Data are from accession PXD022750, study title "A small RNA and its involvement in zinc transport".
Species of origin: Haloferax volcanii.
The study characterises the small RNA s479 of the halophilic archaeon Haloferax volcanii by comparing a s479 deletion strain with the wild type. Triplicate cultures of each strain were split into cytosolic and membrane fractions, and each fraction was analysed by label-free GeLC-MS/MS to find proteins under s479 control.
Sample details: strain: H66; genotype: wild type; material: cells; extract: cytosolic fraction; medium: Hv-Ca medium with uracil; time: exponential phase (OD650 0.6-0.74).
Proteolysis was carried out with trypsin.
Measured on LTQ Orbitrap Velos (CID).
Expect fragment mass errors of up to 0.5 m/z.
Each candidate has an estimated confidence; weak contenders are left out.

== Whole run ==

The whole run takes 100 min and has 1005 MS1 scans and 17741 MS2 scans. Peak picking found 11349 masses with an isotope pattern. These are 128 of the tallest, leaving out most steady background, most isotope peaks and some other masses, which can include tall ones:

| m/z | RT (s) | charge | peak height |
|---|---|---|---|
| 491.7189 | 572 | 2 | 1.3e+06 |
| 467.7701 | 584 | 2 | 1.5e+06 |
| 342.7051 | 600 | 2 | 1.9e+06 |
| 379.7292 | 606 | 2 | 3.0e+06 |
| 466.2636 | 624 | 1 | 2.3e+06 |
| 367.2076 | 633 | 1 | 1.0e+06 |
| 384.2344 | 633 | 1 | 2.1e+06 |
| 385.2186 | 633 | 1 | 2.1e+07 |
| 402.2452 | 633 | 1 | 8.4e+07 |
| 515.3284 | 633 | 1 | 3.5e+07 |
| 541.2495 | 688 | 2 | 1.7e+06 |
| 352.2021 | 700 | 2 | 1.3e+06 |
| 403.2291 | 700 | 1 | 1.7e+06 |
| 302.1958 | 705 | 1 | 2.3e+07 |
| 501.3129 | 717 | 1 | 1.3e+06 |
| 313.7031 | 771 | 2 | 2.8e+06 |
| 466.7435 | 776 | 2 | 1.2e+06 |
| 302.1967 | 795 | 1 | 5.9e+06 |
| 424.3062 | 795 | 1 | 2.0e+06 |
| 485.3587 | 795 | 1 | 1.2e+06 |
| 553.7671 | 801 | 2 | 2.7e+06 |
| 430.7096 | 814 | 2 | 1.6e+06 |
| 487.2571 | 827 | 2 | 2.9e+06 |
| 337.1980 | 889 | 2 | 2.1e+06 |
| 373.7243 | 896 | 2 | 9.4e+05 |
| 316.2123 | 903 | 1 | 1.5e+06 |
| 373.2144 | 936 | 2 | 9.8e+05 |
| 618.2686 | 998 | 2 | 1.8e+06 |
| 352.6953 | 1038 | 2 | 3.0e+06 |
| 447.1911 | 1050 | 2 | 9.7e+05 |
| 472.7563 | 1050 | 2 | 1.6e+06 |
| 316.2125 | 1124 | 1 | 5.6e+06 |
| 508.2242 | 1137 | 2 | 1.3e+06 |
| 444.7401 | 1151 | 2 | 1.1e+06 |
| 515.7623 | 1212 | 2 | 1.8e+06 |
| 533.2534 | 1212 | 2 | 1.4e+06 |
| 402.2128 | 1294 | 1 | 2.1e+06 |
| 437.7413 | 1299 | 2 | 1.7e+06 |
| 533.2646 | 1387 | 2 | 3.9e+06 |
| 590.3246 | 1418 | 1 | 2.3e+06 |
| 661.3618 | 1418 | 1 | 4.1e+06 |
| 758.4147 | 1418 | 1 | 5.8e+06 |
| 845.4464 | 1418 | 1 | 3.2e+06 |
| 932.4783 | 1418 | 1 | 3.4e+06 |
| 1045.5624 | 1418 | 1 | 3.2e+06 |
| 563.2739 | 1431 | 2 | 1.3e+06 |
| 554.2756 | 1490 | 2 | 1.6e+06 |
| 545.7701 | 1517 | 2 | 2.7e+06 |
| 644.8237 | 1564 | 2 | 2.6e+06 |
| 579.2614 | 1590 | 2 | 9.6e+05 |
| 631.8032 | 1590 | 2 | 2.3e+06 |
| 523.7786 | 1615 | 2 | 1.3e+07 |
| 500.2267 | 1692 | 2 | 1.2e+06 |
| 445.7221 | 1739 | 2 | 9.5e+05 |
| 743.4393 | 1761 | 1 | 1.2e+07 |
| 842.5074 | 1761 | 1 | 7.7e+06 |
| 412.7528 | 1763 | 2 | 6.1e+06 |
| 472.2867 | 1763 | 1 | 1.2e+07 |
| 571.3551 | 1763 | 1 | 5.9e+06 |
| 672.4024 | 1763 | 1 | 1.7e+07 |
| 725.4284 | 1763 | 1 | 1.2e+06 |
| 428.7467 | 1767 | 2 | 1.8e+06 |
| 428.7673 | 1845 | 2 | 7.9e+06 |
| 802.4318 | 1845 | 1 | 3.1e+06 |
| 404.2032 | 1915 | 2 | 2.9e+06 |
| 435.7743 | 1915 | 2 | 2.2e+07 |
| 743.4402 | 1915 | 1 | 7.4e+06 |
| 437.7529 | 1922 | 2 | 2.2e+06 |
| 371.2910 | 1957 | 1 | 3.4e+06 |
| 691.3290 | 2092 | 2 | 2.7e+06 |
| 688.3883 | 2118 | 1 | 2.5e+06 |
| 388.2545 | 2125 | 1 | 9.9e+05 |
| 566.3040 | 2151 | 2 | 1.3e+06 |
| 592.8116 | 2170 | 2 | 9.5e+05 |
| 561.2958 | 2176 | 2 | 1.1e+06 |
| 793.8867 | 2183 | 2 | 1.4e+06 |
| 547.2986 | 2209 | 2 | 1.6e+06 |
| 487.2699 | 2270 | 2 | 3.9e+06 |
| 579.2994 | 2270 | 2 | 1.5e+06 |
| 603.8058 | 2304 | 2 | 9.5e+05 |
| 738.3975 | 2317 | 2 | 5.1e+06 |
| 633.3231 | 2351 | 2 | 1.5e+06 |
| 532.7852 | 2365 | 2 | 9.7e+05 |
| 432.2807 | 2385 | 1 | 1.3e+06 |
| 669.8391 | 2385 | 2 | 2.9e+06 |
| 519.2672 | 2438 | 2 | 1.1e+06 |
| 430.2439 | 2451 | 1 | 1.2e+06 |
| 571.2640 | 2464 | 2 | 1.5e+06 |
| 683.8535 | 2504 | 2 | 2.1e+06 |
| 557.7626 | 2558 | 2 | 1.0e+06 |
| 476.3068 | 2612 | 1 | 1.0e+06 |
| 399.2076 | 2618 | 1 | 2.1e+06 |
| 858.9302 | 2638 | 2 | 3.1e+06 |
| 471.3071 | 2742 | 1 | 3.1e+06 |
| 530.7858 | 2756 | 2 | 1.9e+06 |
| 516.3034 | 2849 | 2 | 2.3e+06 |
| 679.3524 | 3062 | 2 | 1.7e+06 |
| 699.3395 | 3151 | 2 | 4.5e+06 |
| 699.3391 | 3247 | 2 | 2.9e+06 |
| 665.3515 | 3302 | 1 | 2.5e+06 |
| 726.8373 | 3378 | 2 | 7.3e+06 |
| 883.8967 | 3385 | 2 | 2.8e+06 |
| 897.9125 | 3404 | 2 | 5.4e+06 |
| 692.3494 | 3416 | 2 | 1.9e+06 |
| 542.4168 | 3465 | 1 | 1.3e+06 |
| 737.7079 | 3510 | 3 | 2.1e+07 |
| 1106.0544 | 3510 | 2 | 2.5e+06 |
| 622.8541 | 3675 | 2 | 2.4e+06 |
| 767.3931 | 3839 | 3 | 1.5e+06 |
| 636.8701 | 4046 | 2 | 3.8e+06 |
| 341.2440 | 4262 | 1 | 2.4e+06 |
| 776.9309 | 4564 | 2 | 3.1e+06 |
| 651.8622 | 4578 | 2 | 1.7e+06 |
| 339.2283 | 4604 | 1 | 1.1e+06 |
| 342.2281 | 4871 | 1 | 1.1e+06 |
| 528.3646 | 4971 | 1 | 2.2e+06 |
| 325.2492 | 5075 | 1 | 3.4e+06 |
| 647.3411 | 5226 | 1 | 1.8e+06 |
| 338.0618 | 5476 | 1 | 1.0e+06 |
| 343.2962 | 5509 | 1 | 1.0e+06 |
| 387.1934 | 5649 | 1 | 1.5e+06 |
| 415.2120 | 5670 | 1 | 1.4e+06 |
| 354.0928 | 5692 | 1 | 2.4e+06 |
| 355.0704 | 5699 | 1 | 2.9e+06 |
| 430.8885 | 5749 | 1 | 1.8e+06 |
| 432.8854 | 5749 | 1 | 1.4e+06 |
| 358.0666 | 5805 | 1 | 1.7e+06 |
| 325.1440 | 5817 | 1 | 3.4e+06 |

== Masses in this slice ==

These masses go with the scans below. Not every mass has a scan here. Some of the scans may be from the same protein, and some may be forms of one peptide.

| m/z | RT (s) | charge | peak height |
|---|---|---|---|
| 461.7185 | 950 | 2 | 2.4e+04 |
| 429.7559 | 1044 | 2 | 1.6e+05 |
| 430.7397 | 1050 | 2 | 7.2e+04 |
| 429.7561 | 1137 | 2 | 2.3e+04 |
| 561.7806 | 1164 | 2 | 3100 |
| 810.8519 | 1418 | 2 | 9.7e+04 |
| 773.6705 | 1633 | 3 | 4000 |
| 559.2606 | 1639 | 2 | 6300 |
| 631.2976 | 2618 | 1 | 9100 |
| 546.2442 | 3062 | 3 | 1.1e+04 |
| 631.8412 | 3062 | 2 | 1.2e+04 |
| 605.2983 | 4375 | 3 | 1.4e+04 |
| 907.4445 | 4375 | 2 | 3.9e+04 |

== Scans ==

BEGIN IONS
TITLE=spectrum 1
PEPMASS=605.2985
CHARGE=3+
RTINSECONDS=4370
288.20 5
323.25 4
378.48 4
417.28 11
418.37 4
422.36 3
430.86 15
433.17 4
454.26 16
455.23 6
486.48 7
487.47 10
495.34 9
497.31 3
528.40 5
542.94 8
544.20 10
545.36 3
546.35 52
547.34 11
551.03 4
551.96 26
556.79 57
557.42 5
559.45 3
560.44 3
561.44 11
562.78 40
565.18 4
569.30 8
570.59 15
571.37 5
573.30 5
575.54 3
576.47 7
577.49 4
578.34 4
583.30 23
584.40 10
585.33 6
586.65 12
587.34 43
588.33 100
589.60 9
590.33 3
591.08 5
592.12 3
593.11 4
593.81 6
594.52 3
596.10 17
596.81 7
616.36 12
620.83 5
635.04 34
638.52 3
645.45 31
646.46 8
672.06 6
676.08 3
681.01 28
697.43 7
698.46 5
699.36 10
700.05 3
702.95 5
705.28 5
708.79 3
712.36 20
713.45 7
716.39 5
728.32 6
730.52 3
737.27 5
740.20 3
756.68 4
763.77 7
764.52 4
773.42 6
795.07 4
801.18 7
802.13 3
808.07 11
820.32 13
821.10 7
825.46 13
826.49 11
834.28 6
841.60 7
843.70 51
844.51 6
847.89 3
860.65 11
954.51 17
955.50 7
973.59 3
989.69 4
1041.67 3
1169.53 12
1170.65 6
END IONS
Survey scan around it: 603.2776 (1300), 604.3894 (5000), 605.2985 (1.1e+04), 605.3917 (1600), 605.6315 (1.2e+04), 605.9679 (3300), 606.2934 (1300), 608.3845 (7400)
Assignments: 288.20: y2, 417.28: y3, 418.37: y3 iso1, 430.86: y7++, 454.26: b5, 455.23: b5 iso1, 495.34: y8++, 546.35: y4, 547.34: y4 iso1, 551.96: y9++, 583.30: b6, 584.40: b6 iso1, 616.36: y10++, 635.04: b12++, 645.45: y5, 646.46: y5 iso1, 681.01: y11++, 699.36: b13++, 712.36: b7, 713.45: b7 iso1, 773.42: y6, 795.07: y13++, 820.32: b15++, 825.46: b8, 843.70: y14++, 860.65: y7, 954.51: b9, 955.50: b9 iso1, 1169.53: b11, 1170.65: b11 iso1
Candidate: GAPDIEELESQVEELR, 99%
Protein: YihY family inner membrane protein (FQA18_14750, A0A558G831)

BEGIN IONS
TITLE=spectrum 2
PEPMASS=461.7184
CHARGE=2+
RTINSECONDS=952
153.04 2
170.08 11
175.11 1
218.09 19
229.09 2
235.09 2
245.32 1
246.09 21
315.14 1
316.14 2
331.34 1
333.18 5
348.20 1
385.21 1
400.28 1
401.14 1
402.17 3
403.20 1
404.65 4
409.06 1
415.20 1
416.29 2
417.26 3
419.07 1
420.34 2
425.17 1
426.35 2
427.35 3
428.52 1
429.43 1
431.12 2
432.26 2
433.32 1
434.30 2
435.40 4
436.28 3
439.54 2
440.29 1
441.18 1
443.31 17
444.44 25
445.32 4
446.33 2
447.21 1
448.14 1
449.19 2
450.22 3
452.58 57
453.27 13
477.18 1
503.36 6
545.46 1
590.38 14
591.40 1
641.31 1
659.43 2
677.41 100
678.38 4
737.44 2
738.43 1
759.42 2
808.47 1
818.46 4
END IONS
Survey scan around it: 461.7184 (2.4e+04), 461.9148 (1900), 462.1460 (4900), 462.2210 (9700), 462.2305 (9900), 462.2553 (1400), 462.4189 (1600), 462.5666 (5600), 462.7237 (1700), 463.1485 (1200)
Assignments: 218.09: a2 or y2, 246.09: b2, 333.18: b3, 402.17: b4-H2O, 404.65: y8++, 420.34: b4, 452.58: precursor-H2O++, 503.36: y5, 590.38: y6, 591.40: y6 iso1, 659.43: y7-H2O, 677.41: y7, 678.38: y7 iso1
Candidate: NMSSGDIAK, 99%
Protein: Lrp/AsnC family transcriptional regulator (FQA18_06085, A0A558GCN2)

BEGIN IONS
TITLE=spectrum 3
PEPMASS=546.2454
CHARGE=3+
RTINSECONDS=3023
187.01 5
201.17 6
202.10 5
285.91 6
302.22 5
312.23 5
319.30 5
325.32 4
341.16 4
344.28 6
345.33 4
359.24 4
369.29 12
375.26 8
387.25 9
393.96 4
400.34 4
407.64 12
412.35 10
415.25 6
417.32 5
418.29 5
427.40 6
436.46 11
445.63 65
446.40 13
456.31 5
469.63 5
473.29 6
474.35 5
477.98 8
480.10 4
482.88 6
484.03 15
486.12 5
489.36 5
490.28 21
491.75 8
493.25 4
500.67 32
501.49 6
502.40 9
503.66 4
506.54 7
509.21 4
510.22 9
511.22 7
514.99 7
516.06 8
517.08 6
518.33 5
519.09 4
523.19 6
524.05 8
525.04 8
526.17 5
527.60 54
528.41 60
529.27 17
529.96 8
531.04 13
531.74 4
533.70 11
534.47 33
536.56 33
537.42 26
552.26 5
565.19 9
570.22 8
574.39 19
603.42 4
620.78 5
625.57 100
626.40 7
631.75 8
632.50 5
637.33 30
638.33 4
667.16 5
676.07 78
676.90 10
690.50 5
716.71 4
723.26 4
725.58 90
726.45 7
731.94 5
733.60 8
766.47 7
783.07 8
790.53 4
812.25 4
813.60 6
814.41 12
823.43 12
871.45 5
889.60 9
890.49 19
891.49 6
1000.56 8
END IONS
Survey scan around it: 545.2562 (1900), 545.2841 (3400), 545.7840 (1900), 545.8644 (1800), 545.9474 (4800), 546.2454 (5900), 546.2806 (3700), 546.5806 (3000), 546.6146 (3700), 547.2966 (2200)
Assignments: 375.26: y3, 407.64: b7++, 412.35: y7++, 436.46: b8++, 490.28: y4, 491.75: b9-H2O++, 500.67: b9++, 534.47: y9++, 570.22: b5, 574.39: b10++, 631.75: b11++, 637.33: y5, 638.33: y5 iso1, 766.47: y6, 814.41: b7, 823.43: y7, 871.45: b8, 1000.56: b9
Candidate: THETTPFGEFDAER, 99%
Protein: Lrp/AsnC family transcriptional regulator (FQA18_06085, A0A558GCN2)

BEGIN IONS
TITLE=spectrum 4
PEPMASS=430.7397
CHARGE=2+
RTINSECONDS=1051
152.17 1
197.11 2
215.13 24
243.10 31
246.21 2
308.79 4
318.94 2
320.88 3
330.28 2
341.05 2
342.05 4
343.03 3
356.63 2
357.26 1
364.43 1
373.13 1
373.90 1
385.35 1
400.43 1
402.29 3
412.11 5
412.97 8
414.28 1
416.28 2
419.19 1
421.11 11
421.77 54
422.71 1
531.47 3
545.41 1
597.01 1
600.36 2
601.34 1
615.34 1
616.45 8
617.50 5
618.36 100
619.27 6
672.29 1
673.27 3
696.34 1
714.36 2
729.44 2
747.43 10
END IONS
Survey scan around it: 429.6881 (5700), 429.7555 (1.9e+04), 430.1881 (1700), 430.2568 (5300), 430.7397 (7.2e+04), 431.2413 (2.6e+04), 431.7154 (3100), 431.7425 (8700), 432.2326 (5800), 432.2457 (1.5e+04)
Assignments: 215.13: a2, 243.10: b2, 402.29: y4, 421.77: precursor-H2O++, 531.47: y5, 618.36: y6, 619.27: y6 iso1, 729.44: y7-H2O, 747.43: y7
Candidate: LESEGVVK, 99%
Protein: Lrp/AsnC family transcriptional regulator (FQA18_06085, A0A558GCN2)

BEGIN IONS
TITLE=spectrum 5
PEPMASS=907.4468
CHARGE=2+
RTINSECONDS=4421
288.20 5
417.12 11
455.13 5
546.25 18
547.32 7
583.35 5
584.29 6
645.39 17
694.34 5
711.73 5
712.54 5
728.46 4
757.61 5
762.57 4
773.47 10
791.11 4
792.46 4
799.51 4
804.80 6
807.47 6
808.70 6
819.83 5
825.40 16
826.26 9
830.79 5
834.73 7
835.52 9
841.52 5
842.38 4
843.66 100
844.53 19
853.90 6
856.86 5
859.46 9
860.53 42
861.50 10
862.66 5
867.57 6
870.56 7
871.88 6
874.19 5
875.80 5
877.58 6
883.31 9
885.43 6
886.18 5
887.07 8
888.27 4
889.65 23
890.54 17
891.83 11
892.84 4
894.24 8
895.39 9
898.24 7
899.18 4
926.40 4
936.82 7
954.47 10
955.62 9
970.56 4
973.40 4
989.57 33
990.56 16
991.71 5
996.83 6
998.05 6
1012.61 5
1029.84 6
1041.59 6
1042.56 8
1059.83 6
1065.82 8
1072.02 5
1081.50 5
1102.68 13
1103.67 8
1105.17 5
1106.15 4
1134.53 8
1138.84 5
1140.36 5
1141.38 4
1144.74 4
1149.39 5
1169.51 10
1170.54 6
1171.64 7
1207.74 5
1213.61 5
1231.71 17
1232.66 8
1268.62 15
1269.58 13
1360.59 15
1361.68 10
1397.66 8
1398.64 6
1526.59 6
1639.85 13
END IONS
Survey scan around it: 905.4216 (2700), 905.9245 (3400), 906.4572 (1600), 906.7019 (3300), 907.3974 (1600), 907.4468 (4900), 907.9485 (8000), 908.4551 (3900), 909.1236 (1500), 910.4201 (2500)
The same neutral mass as scan 1, in a different charge state. Recurring here: scan 1's b11, y2, y3, y4, y5, y6, y7 and y14++.
Assignments: 288.20: y2, 417.12: y3, 546.25: y4, 547.32: y4 iso1, 583.35: b6, 645.39: y5, 694.34: b7-H2O, 773.47: y6, 807.47: b8-H2O, 825.40: b8, 826.26: b8 iso1, 843.66: y14++, 860.53: y7, 861.50: y7 iso1, 954.47: b9, 989.57: y8, 990.56: y8 iso1, 1041.59: b10, 1102.68: y9, 1103.67: y9 iso1, 1169.51: b11, 1170.54: b11 iso1, 1213.61: y10-H2O, 1231.71: y10, 1232.66: y10 iso1, 1268.62: b12, 1269.58: b12 iso1, 1360.59: y11, 1361.68: y11 iso1, 1397.66: b13, 1398.64: b13 iso1, 1526.59: b14, 1639.85: b15
Candidate: GAPDIEELESQVEELR, 99%
Protein: YihY family inner membrane protein (FQA18_14750, A0A558G831)

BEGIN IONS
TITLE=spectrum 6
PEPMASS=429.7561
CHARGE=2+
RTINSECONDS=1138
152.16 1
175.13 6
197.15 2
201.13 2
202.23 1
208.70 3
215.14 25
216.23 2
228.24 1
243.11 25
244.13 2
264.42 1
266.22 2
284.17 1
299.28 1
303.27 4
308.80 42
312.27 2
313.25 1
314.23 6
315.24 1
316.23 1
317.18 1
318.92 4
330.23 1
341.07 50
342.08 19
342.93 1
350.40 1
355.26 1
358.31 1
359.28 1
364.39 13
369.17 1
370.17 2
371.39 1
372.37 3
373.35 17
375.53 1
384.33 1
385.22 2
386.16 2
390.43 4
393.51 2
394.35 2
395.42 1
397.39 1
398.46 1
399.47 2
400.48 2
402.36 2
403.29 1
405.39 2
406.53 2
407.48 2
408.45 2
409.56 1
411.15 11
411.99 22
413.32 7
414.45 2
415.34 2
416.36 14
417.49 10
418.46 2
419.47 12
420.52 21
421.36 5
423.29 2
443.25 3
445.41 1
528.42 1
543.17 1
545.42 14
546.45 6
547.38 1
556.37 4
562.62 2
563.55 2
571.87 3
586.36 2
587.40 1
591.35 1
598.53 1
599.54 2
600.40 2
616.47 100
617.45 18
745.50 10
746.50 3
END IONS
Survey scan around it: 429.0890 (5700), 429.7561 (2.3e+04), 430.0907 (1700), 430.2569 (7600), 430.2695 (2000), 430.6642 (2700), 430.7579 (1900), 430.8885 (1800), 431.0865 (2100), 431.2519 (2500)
Assignments: 175.13: y1, 215.14: a2, 243.11: b2, 303.27: y2, 308.80: y5++, 314.23: b3, 364.39: y6-H2O++, 373.35: y6++, 416.36: y3, 443.25: b4, 545.42: y4, 546.45: y4 iso1, 556.37: b5, 616.47: y5, 617.45: y5 iso1, 745.50: y6, 746.50: y6 iso1
Candidate: LEAELKR, 99%
Protein: YihY family inner membrane protein (FQA18_14750, A0A558G831)

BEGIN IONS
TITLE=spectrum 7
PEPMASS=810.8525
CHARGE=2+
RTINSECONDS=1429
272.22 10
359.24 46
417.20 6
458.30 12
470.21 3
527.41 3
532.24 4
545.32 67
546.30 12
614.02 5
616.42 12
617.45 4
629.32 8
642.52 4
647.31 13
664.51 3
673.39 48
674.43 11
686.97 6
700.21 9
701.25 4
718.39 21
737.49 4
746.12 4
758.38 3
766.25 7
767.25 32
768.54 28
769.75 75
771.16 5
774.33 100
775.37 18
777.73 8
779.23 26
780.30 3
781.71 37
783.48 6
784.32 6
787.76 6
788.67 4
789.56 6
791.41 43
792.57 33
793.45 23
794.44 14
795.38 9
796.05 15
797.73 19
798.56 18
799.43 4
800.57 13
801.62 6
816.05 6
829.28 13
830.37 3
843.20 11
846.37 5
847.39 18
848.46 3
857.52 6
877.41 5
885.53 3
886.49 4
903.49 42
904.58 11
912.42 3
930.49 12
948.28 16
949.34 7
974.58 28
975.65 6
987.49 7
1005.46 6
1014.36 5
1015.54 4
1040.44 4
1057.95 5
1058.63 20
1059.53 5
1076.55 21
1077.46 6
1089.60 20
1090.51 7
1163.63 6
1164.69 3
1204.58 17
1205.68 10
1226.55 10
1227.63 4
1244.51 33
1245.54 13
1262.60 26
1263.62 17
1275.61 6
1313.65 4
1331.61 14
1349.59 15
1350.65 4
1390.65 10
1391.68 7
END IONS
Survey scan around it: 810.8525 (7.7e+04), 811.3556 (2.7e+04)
Assignments: 272.22: y2, 359.24: y3, 417.20: b4, 458.30: y4, 527.41: y5-H2O, 532.24: b5, 545.32: y5, 546.30: y5 iso1, 616.42: y6, 617.45: y6 iso1, 629.32: b6-H2O, 647.31: b6, 673.39: y7, 674.43: y7 iso1, 718.39: b7, 774.33: y8, 775.37: y8 iso1, 829.28: b8-H2O, 830.37: b8-H2O iso1, 847.39: b8, 848.46: b8 iso1, 885.53: y9-H2O, 886.49: y9-NH3, 903.49: y9, 904.58: y9 iso1, 930.49: b9-H2O, 948.28: b9, 949.34: b9 iso1, 974.58: y10, 975.65: y10 iso1, 987.49: b10-H2O, 1005.46: b10, 1076.55: b11, 1077.46: b11 iso1, 1089.60: y11, 1090.51: y11 iso1, 1163.63: b12, 1164.69: b12 iso1, 1204.58: y12, 1205.68: y12 iso1, 1244.51: b13-H2O, 1245.54: b13-H2O iso1, 1262.60: b13, 1263.62: b13 iso1, 1275.61: y13, 1331.61: b14-H2O, 1349.59: b14, 1350.65: b14 iso1, 1390.65: y14, 1391.68: y14 iso1
Candidate: TEDADDAETGASVSPR, 99%
Protein: YihY family inner membrane protein (FQA18_14750, A0A558G831)

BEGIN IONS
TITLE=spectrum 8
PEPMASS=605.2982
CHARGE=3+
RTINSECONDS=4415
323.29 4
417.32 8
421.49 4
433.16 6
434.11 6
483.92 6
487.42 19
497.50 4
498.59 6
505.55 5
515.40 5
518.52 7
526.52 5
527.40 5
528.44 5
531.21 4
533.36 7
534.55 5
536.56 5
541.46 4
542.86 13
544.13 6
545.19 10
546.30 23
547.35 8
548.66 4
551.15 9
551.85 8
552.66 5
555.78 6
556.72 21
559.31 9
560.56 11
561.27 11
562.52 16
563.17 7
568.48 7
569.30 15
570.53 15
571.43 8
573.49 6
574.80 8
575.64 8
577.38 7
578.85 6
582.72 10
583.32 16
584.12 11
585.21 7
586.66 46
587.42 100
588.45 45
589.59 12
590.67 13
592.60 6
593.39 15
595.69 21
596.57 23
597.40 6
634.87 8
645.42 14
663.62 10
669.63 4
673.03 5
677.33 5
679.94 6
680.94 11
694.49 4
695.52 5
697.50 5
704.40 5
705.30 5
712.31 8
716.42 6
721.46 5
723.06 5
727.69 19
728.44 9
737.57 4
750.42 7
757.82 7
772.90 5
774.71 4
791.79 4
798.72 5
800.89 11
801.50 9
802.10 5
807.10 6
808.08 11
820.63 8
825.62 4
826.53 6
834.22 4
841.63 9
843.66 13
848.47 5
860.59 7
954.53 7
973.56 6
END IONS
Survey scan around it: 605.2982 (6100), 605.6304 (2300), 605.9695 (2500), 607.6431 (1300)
Same precursor as scan 1. The peaks in common include scan 1's b7, b9, y3, y4, y5, y7, y11++ and y14++.
Assignments: 417.32: y3, 546.30: y4, 547.35: y4 iso1, 583.32: b6, 645.42: y5, 680.94: y11++, 712.31: b7, 843.66: y14++, 860.59: y7, 954.53: b9
Candidate: GAPDIEELESQVEELR, 90%
Protein: YihY family inner membrane protein (FQA18_14750, A0A558G831)

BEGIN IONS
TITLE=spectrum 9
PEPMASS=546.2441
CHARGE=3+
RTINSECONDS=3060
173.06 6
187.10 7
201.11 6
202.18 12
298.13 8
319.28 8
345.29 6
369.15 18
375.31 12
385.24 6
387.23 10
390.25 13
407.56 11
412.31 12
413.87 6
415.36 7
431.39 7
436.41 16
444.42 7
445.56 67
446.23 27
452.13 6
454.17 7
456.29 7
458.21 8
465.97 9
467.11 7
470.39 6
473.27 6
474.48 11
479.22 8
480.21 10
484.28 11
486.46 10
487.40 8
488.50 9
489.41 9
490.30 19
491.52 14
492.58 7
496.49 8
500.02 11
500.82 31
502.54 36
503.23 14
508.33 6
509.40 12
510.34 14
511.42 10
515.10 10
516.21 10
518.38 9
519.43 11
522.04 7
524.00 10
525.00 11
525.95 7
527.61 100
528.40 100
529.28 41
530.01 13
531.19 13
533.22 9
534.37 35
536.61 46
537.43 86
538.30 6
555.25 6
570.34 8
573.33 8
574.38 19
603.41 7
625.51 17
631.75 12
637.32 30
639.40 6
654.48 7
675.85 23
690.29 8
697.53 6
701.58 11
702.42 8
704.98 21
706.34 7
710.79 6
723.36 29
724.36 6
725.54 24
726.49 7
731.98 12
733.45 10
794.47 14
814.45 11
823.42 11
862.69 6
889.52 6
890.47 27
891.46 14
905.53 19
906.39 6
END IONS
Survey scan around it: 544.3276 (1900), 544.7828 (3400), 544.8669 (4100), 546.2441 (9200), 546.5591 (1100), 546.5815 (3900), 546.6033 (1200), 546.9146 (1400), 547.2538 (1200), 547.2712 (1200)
Same precursor as scan 3. The peaks in common include scan 3's b10++, b11++, y3, y4, y5, y7, y7++ and y9++.
Assignments: 375.31: y3, 412.31: y7++, 436.41: b8++, 490.30: y4, 500.82: b9++, 534.37: y9++, 570.34: b5, 574.38: b10++, 631.75: b11++, 637.32: y5, 731.98: b13++, 814.45: b7, 823.42: y7
Candidate: THETTPFGEFDAER, 90%
Protein: Lrp/AsnC family transcriptional regulator (FQA18_06085, A0A558GCN2)

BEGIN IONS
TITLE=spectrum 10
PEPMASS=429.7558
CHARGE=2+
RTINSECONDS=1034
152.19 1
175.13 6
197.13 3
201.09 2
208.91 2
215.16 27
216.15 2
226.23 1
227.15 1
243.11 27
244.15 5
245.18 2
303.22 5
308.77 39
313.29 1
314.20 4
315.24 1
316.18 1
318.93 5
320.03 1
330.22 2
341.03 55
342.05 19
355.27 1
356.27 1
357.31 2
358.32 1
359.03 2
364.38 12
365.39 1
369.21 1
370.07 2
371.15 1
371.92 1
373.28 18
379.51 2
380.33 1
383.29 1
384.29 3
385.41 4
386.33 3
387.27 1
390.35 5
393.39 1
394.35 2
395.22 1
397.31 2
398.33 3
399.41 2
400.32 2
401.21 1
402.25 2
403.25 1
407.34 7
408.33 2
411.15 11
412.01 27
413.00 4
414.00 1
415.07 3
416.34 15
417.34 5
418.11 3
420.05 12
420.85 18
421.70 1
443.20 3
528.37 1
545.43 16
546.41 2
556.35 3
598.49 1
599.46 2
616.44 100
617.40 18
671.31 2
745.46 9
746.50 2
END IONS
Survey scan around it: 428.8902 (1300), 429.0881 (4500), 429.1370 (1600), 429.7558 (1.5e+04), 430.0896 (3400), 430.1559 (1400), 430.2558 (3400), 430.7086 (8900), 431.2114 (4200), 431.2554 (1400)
Same precursor as scan 6, but 2 min earlier. Shared peaks include that scan's y1, y2, y3, y4, y5, y5++, y6 and y6++.
Assignments: 175.13: y1, 215.16: a2, 243.11: b2, 303.22: y2, 308.77: y5++, 314.20: b3, 364.38: y6-H2O++, 373.28: y6++, 398.33: y3-H2O, 416.34: y3, 417.34: y3 iso1, 420.85: precursor-H2O++, 443.20: b4, 545.43: y4, 546.41: y4 iso1, 556.35: b5, 616.44: y5, 617.40: y5 iso1, 745.46: y6, 746.50: y6 iso1
Candidate: LEAELKR, 99%
Protein: YihY family inner membrane protein (FQA18_14750, A0A558G831)

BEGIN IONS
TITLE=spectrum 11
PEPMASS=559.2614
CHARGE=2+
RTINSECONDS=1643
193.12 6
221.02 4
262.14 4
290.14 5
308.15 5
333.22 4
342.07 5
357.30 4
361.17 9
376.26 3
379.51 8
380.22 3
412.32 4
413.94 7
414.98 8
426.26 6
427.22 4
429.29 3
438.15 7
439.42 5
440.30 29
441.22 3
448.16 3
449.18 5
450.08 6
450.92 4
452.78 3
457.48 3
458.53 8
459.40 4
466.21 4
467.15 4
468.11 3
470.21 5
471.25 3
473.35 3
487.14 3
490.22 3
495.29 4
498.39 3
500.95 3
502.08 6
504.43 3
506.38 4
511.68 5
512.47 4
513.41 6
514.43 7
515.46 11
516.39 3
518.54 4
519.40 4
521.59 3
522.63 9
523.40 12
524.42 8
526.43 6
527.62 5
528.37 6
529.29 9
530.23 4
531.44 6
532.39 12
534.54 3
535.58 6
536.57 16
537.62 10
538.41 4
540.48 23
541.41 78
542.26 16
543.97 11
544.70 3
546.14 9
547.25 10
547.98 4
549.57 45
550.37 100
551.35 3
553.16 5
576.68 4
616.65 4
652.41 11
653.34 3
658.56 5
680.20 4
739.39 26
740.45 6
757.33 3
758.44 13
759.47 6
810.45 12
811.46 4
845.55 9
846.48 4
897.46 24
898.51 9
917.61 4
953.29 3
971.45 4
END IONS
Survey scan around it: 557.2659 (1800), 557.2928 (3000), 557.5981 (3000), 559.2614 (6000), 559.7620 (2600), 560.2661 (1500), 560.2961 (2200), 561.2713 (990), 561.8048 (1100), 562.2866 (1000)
Assignments: 193.12: a2, 290.14: b3-H2O, 308.15: b3, 361.17: b4-H2O, 440.30: y8-H2O++, 466.21: b5, 547.25: b6-H2O, 550.37: precursor-H2O++, 652.41: y5, 653.34: y5 iso1, 739.39: y6, 740.45: y6 iso1, 810.45: y7, 811.46: y7 iso1, 897.46: y8, 898.51: y8 iso1, 971.45: b9
Candidate: GYSASVDYQK, 99%
Protein: Lrp/AsnC family transcriptional regulator (FQA18_06085, A0A558GCN2)

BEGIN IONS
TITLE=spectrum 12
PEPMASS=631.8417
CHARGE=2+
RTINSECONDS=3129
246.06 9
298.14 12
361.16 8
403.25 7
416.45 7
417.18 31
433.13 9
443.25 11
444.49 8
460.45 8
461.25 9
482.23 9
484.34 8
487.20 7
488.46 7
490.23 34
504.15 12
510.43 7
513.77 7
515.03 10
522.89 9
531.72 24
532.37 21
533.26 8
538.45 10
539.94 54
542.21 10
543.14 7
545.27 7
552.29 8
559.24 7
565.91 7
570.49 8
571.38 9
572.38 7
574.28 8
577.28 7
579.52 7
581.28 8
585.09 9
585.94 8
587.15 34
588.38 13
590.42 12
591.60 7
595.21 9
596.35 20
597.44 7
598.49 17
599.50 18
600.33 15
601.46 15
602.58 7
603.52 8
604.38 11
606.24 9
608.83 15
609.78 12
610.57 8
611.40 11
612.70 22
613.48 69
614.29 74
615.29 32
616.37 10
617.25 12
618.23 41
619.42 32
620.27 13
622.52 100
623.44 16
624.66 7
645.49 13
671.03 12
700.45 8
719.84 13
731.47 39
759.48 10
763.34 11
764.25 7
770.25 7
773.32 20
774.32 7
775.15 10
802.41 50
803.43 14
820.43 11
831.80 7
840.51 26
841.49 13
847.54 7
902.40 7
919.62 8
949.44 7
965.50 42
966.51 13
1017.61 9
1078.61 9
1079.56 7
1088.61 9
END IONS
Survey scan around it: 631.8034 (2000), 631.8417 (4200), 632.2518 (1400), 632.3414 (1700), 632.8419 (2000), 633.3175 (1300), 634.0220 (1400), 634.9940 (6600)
Assignments: 246.06: y2, 298.14: b3, 361.16: y3, 443.25: b4-H2O, 461.25: b4, 490.23: y4, 532.37: b5, 533.26: b5 iso1, 539.94: y9++, 596.35: y10++, 618.23: y5, 622.52: precursor-H2O++, 645.49: b6, 731.47: y6, 773.32: b7, 774.32: b7 iso1, 802.41: y7, 803.43: y7 iso1, 902.40: b8, 965.50: y8, 966.51: y8 iso1, 1017.61: b9, 1078.61: y9, 1079.56: y9 iso1, 1088.61: b10
Candidate: AILYALQEDAR, 99%
Protein: Lrp/AsnC family transcriptional regulator (FQA18_06085, A0A558GCN2)

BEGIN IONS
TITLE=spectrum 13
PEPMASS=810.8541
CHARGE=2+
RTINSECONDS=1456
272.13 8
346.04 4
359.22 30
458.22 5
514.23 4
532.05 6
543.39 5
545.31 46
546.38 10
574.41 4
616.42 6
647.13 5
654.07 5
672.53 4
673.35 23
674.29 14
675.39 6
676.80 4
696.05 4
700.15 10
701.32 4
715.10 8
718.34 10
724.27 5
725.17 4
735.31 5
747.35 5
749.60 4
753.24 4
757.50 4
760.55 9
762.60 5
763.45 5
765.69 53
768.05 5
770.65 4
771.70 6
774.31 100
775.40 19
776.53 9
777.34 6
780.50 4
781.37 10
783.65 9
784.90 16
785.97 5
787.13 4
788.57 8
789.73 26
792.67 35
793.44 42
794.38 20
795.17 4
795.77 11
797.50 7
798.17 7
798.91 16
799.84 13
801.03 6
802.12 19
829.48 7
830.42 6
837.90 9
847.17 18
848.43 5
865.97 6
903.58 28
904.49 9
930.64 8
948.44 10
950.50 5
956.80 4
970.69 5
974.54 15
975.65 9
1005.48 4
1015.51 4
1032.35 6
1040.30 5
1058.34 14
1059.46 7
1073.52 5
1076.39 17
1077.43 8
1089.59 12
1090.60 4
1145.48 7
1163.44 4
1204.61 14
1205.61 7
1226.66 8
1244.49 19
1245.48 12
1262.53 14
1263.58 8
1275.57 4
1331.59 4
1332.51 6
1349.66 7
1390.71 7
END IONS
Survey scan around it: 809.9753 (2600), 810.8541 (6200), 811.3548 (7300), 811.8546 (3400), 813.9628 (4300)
Same precursor as scan 7 and at about the same time. The peaks in common include that scan's y7, y8, y9, y10, y11, y12, y13 and y14.
Assignments: 272.13: y2, 359.22: y3, 458.22: y4, 514.23: b5-H2O, 545.31: y5, 546.38: y5 iso1, 616.42: y6, 673.35: y7, 700.15: b7-H2O, 701.32: b7-H2O iso1, 718.34: b7, 760.55: y15++, 774.31: y8, 775.40: y8 iso1, 802.12: precursor-H2O++, 847.17: b8, 903.58: y9, 904.49: y9 iso1, 948.44: b9, 974.54: y10, 975.65: y10 iso1, 1005.48: b10, 1058.34: b11-H2O, 1059.46: b11-H2O iso1, 1076.39: b11, 1077.43: b11 iso1, 1089.59: y11, 1090.60: y11 iso1, 1145.48: b12-H2O, 1163.44: b12, 1204.61: y12, 1205.61: y12 iso1, 1244.49: b13-H2O, 1245.48: b13-H2O iso1, 1262.53: b13, 1263.58: b13 iso1, 1275.57: y13, 1331.59: b14-H2O, 1349.66: b14, 1390.71: y14
Candidate: TEDADDAETGASVSPR, 99%
Protein: YihY family inner membrane protein (FQA18_14750, A0A558G831)

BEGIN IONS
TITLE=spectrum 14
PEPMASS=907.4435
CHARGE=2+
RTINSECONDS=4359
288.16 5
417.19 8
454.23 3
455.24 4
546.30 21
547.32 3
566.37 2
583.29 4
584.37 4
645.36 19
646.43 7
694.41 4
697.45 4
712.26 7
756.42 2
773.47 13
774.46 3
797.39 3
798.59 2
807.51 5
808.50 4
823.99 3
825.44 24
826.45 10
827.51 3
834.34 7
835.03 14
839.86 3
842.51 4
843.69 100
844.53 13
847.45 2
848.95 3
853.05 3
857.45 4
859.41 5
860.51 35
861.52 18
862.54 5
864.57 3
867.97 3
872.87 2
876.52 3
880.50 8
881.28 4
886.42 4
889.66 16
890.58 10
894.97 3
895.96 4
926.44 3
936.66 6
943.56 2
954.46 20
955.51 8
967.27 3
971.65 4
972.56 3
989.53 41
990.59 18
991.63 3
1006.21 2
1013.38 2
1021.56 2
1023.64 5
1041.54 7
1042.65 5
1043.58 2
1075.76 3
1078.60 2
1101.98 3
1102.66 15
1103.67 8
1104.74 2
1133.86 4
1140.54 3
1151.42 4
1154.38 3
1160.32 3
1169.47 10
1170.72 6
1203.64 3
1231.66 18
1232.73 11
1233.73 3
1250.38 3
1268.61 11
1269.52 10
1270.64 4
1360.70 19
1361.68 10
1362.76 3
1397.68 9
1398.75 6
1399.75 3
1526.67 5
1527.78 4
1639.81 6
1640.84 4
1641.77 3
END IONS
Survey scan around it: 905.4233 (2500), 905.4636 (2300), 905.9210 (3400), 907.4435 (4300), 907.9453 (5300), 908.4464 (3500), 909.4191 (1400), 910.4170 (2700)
Same neutral mass as scan 8, in a different charge state. Recurring here: scan 8's b6, b7, b9, y3, y4, y5, y7 and y14++.
Assignments: 288.16: y2, 417.19: y3, 454.23: b5, 546.30: y4, 547.32: y4 iso1, 583.29: b6, 645.36: y5, 646.43: y5 iso1, 694.41: b7-H2O, 712.26: b7, 756.42: y6-NH3, 773.47: y6, 774.46: y6 iso1, 807.51: b8-H2O, 825.44: b8, 826.45: b8 iso1, 842.51: y7-H2O, 843.69: y14++, 860.51: y7, 861.52: y7 iso1, 926.44: a9, 954.46: b9, 955.51: b9 iso1, 989.53: y8, 990.59: y8 iso1, 1041.54: b10, 1042.65: b10 iso1, 1102.66: y9, 1103.67: y9 iso1, 1169.47: b11, 1231.66: y10, 1232.73: y10 iso1, 1268.61: b12, 1269.52: b12 iso1, 1360.70: y11, 1361.68: y11 iso1, 1397.68: b13, 1398.75: b13 iso1, 1526.67: b14, 1527.78: b14 iso1, 1639.81: b15, 1640.84: b15 iso1
Candidate: GAPDIEELESQVEELR, 99%
Protein: YihY family inner membrane protein (FQA18_14750, A0A558G831)

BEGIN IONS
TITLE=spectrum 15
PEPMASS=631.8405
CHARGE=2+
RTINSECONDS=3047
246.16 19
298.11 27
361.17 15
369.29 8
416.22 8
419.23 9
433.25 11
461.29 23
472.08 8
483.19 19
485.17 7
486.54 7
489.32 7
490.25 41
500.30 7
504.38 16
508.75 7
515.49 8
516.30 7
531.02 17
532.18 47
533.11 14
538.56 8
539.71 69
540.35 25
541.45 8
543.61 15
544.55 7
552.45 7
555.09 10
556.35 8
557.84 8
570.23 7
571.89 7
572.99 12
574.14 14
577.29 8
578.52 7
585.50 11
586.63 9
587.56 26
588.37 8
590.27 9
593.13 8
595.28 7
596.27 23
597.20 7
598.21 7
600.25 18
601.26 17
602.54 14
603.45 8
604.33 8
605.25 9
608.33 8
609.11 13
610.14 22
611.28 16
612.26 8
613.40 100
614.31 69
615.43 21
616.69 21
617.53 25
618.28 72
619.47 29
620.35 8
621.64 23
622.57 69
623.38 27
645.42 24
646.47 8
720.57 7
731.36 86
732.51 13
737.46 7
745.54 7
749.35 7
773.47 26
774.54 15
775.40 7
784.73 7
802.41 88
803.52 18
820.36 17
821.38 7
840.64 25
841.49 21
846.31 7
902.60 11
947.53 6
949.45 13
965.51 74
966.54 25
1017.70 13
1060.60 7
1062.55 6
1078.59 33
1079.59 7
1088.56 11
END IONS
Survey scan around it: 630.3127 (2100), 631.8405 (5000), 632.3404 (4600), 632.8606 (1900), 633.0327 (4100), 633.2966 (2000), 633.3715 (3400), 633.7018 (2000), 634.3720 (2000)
Same precursor as scan 12. Recurring here: scan 12's y3, y4, y5, y6, y7, y8, y9 and y9++.
Assignments: 246.16: y2, 298.11: b3, 361.17: y3, 433.25: a4, 461.29: b4, 490.25: y4, 504.38: a5, 532.18: b5, 533.11: b5 iso1, 539.71: y9++, 600.25: y5-H2O, 618.28: y5, 619.47: y5 iso1, 622.57: precursor-H2O++, 645.42: b6, 646.47: b6 iso1, 731.36: y6, 732.51: y6 iso1, 773.47: b7, 774.54: b7 iso1, 802.41: y7, 803.52: y7 iso1, 902.60: b8, 947.53: y8-H2O, 965.51: y8, 966.54: y8 iso1, 1078.59: y9, 1079.59: y9 iso1, 1088.56: b10
Candidate: AILYALQEDAR, 99%
Protein: Lrp/AsnC family transcriptional regulator (FQA18_06085, A0A558GCN2)

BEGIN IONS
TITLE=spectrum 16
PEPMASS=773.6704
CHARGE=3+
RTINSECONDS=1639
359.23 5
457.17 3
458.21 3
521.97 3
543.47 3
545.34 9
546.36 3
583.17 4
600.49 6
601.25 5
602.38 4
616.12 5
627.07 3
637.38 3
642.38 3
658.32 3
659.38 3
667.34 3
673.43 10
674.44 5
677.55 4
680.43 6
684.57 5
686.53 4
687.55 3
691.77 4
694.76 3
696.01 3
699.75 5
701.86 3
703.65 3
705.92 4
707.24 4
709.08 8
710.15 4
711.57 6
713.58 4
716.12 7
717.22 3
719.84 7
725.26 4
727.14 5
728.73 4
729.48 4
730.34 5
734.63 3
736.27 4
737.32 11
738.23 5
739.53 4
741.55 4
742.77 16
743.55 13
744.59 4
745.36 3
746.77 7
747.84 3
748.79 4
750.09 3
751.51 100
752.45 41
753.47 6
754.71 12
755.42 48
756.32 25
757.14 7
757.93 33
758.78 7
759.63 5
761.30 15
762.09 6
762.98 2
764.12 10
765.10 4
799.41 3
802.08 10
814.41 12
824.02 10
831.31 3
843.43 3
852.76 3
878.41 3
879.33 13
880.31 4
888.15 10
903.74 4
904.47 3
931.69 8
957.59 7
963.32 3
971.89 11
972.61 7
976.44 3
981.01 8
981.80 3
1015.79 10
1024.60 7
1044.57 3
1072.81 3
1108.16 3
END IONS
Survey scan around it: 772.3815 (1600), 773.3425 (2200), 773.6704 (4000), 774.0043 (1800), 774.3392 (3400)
Relative to scan 13, this peptide measures about 698.30 Da heavier. The peaks in common include scan 13's y3, y4 and y5.
Assignments: 359.23: y3, 458.21: y4, 545.34: y5, 546.36: y5 iso1, 673.43: y7 or b13++, 751.51: y15-H2O++, 754.71: y22+++, 802.08: y16-H2O++, 824.02: b16++, 879.33: b18-NH3++ or b18-H2O++, 888.15: b18++, 971.89: b20-H2O++, 1015.79: b21-H2O++ or b21-NH3++, 1044.57: b10
Candidate: GDTDGPRTEDADDAETGASVSPR, 99%
Protein: YihY family inner membrane protein (FQA18_14750, A0A558G831)

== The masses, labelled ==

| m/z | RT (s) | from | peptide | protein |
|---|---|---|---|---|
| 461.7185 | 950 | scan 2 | NMSSGDIAK | Lrp/AsnC family transcriptional regulator (A0A558GCN2) |
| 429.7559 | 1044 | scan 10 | LEAELKR | YihY family inner membrane protein (A0A558G831) |
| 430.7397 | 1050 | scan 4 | LESEGVVK | Lrp/AsnC family transcriptional regulator (A0A558GCN2) |
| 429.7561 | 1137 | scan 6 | LEAELKR | YihY family inner membrane protein (A0A558G831) |
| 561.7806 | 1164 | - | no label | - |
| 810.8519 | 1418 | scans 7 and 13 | TEDADDAETGASVSPR | YihY family inner membrane protein (A0A558G831) |
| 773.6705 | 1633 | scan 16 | GDTDGPRTEDADDAETGASVSPR | YihY family inner membrane protein (A0A558G831) |
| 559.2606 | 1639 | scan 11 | GYSASVDYQK | Lrp/AsnC family transcriptional regulator (A0A558GCN2) |
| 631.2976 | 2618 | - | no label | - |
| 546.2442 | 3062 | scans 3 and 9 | THETTPFGEFDAER | Lrp/AsnC family transcriptional regulator (A0A558GCN2) |
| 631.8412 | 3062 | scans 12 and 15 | AILYALQEDAR | Lrp/AsnC family transcriptional regulator (A0A558GCN2) |
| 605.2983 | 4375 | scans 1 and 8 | GAPDIEELESQVEELR | YihY family inner membrane protein (A0A558G831) |
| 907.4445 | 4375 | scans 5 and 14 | GAPDIEELESQVEELR | YihY family inner membrane protein (A0A558G831) |

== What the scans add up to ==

- Scans 1, 5, 6, 7, 8, 10, 13, 14 and 16: 4 peptides of YihY family inner membrane protein (FQA18_14750, A0A558G831). These scans cover residues 303-341 and 361-367 of its 450 residues.
- Scans 2, 3, 4, 9, 11, 12 and 15: 5 peptides of Lrp/AsnC family transcriptional regulator (FQA18_06085, A0A558GCN2). These scans cover residues 12-31, 47-64 and 142-155 of its 161 residues.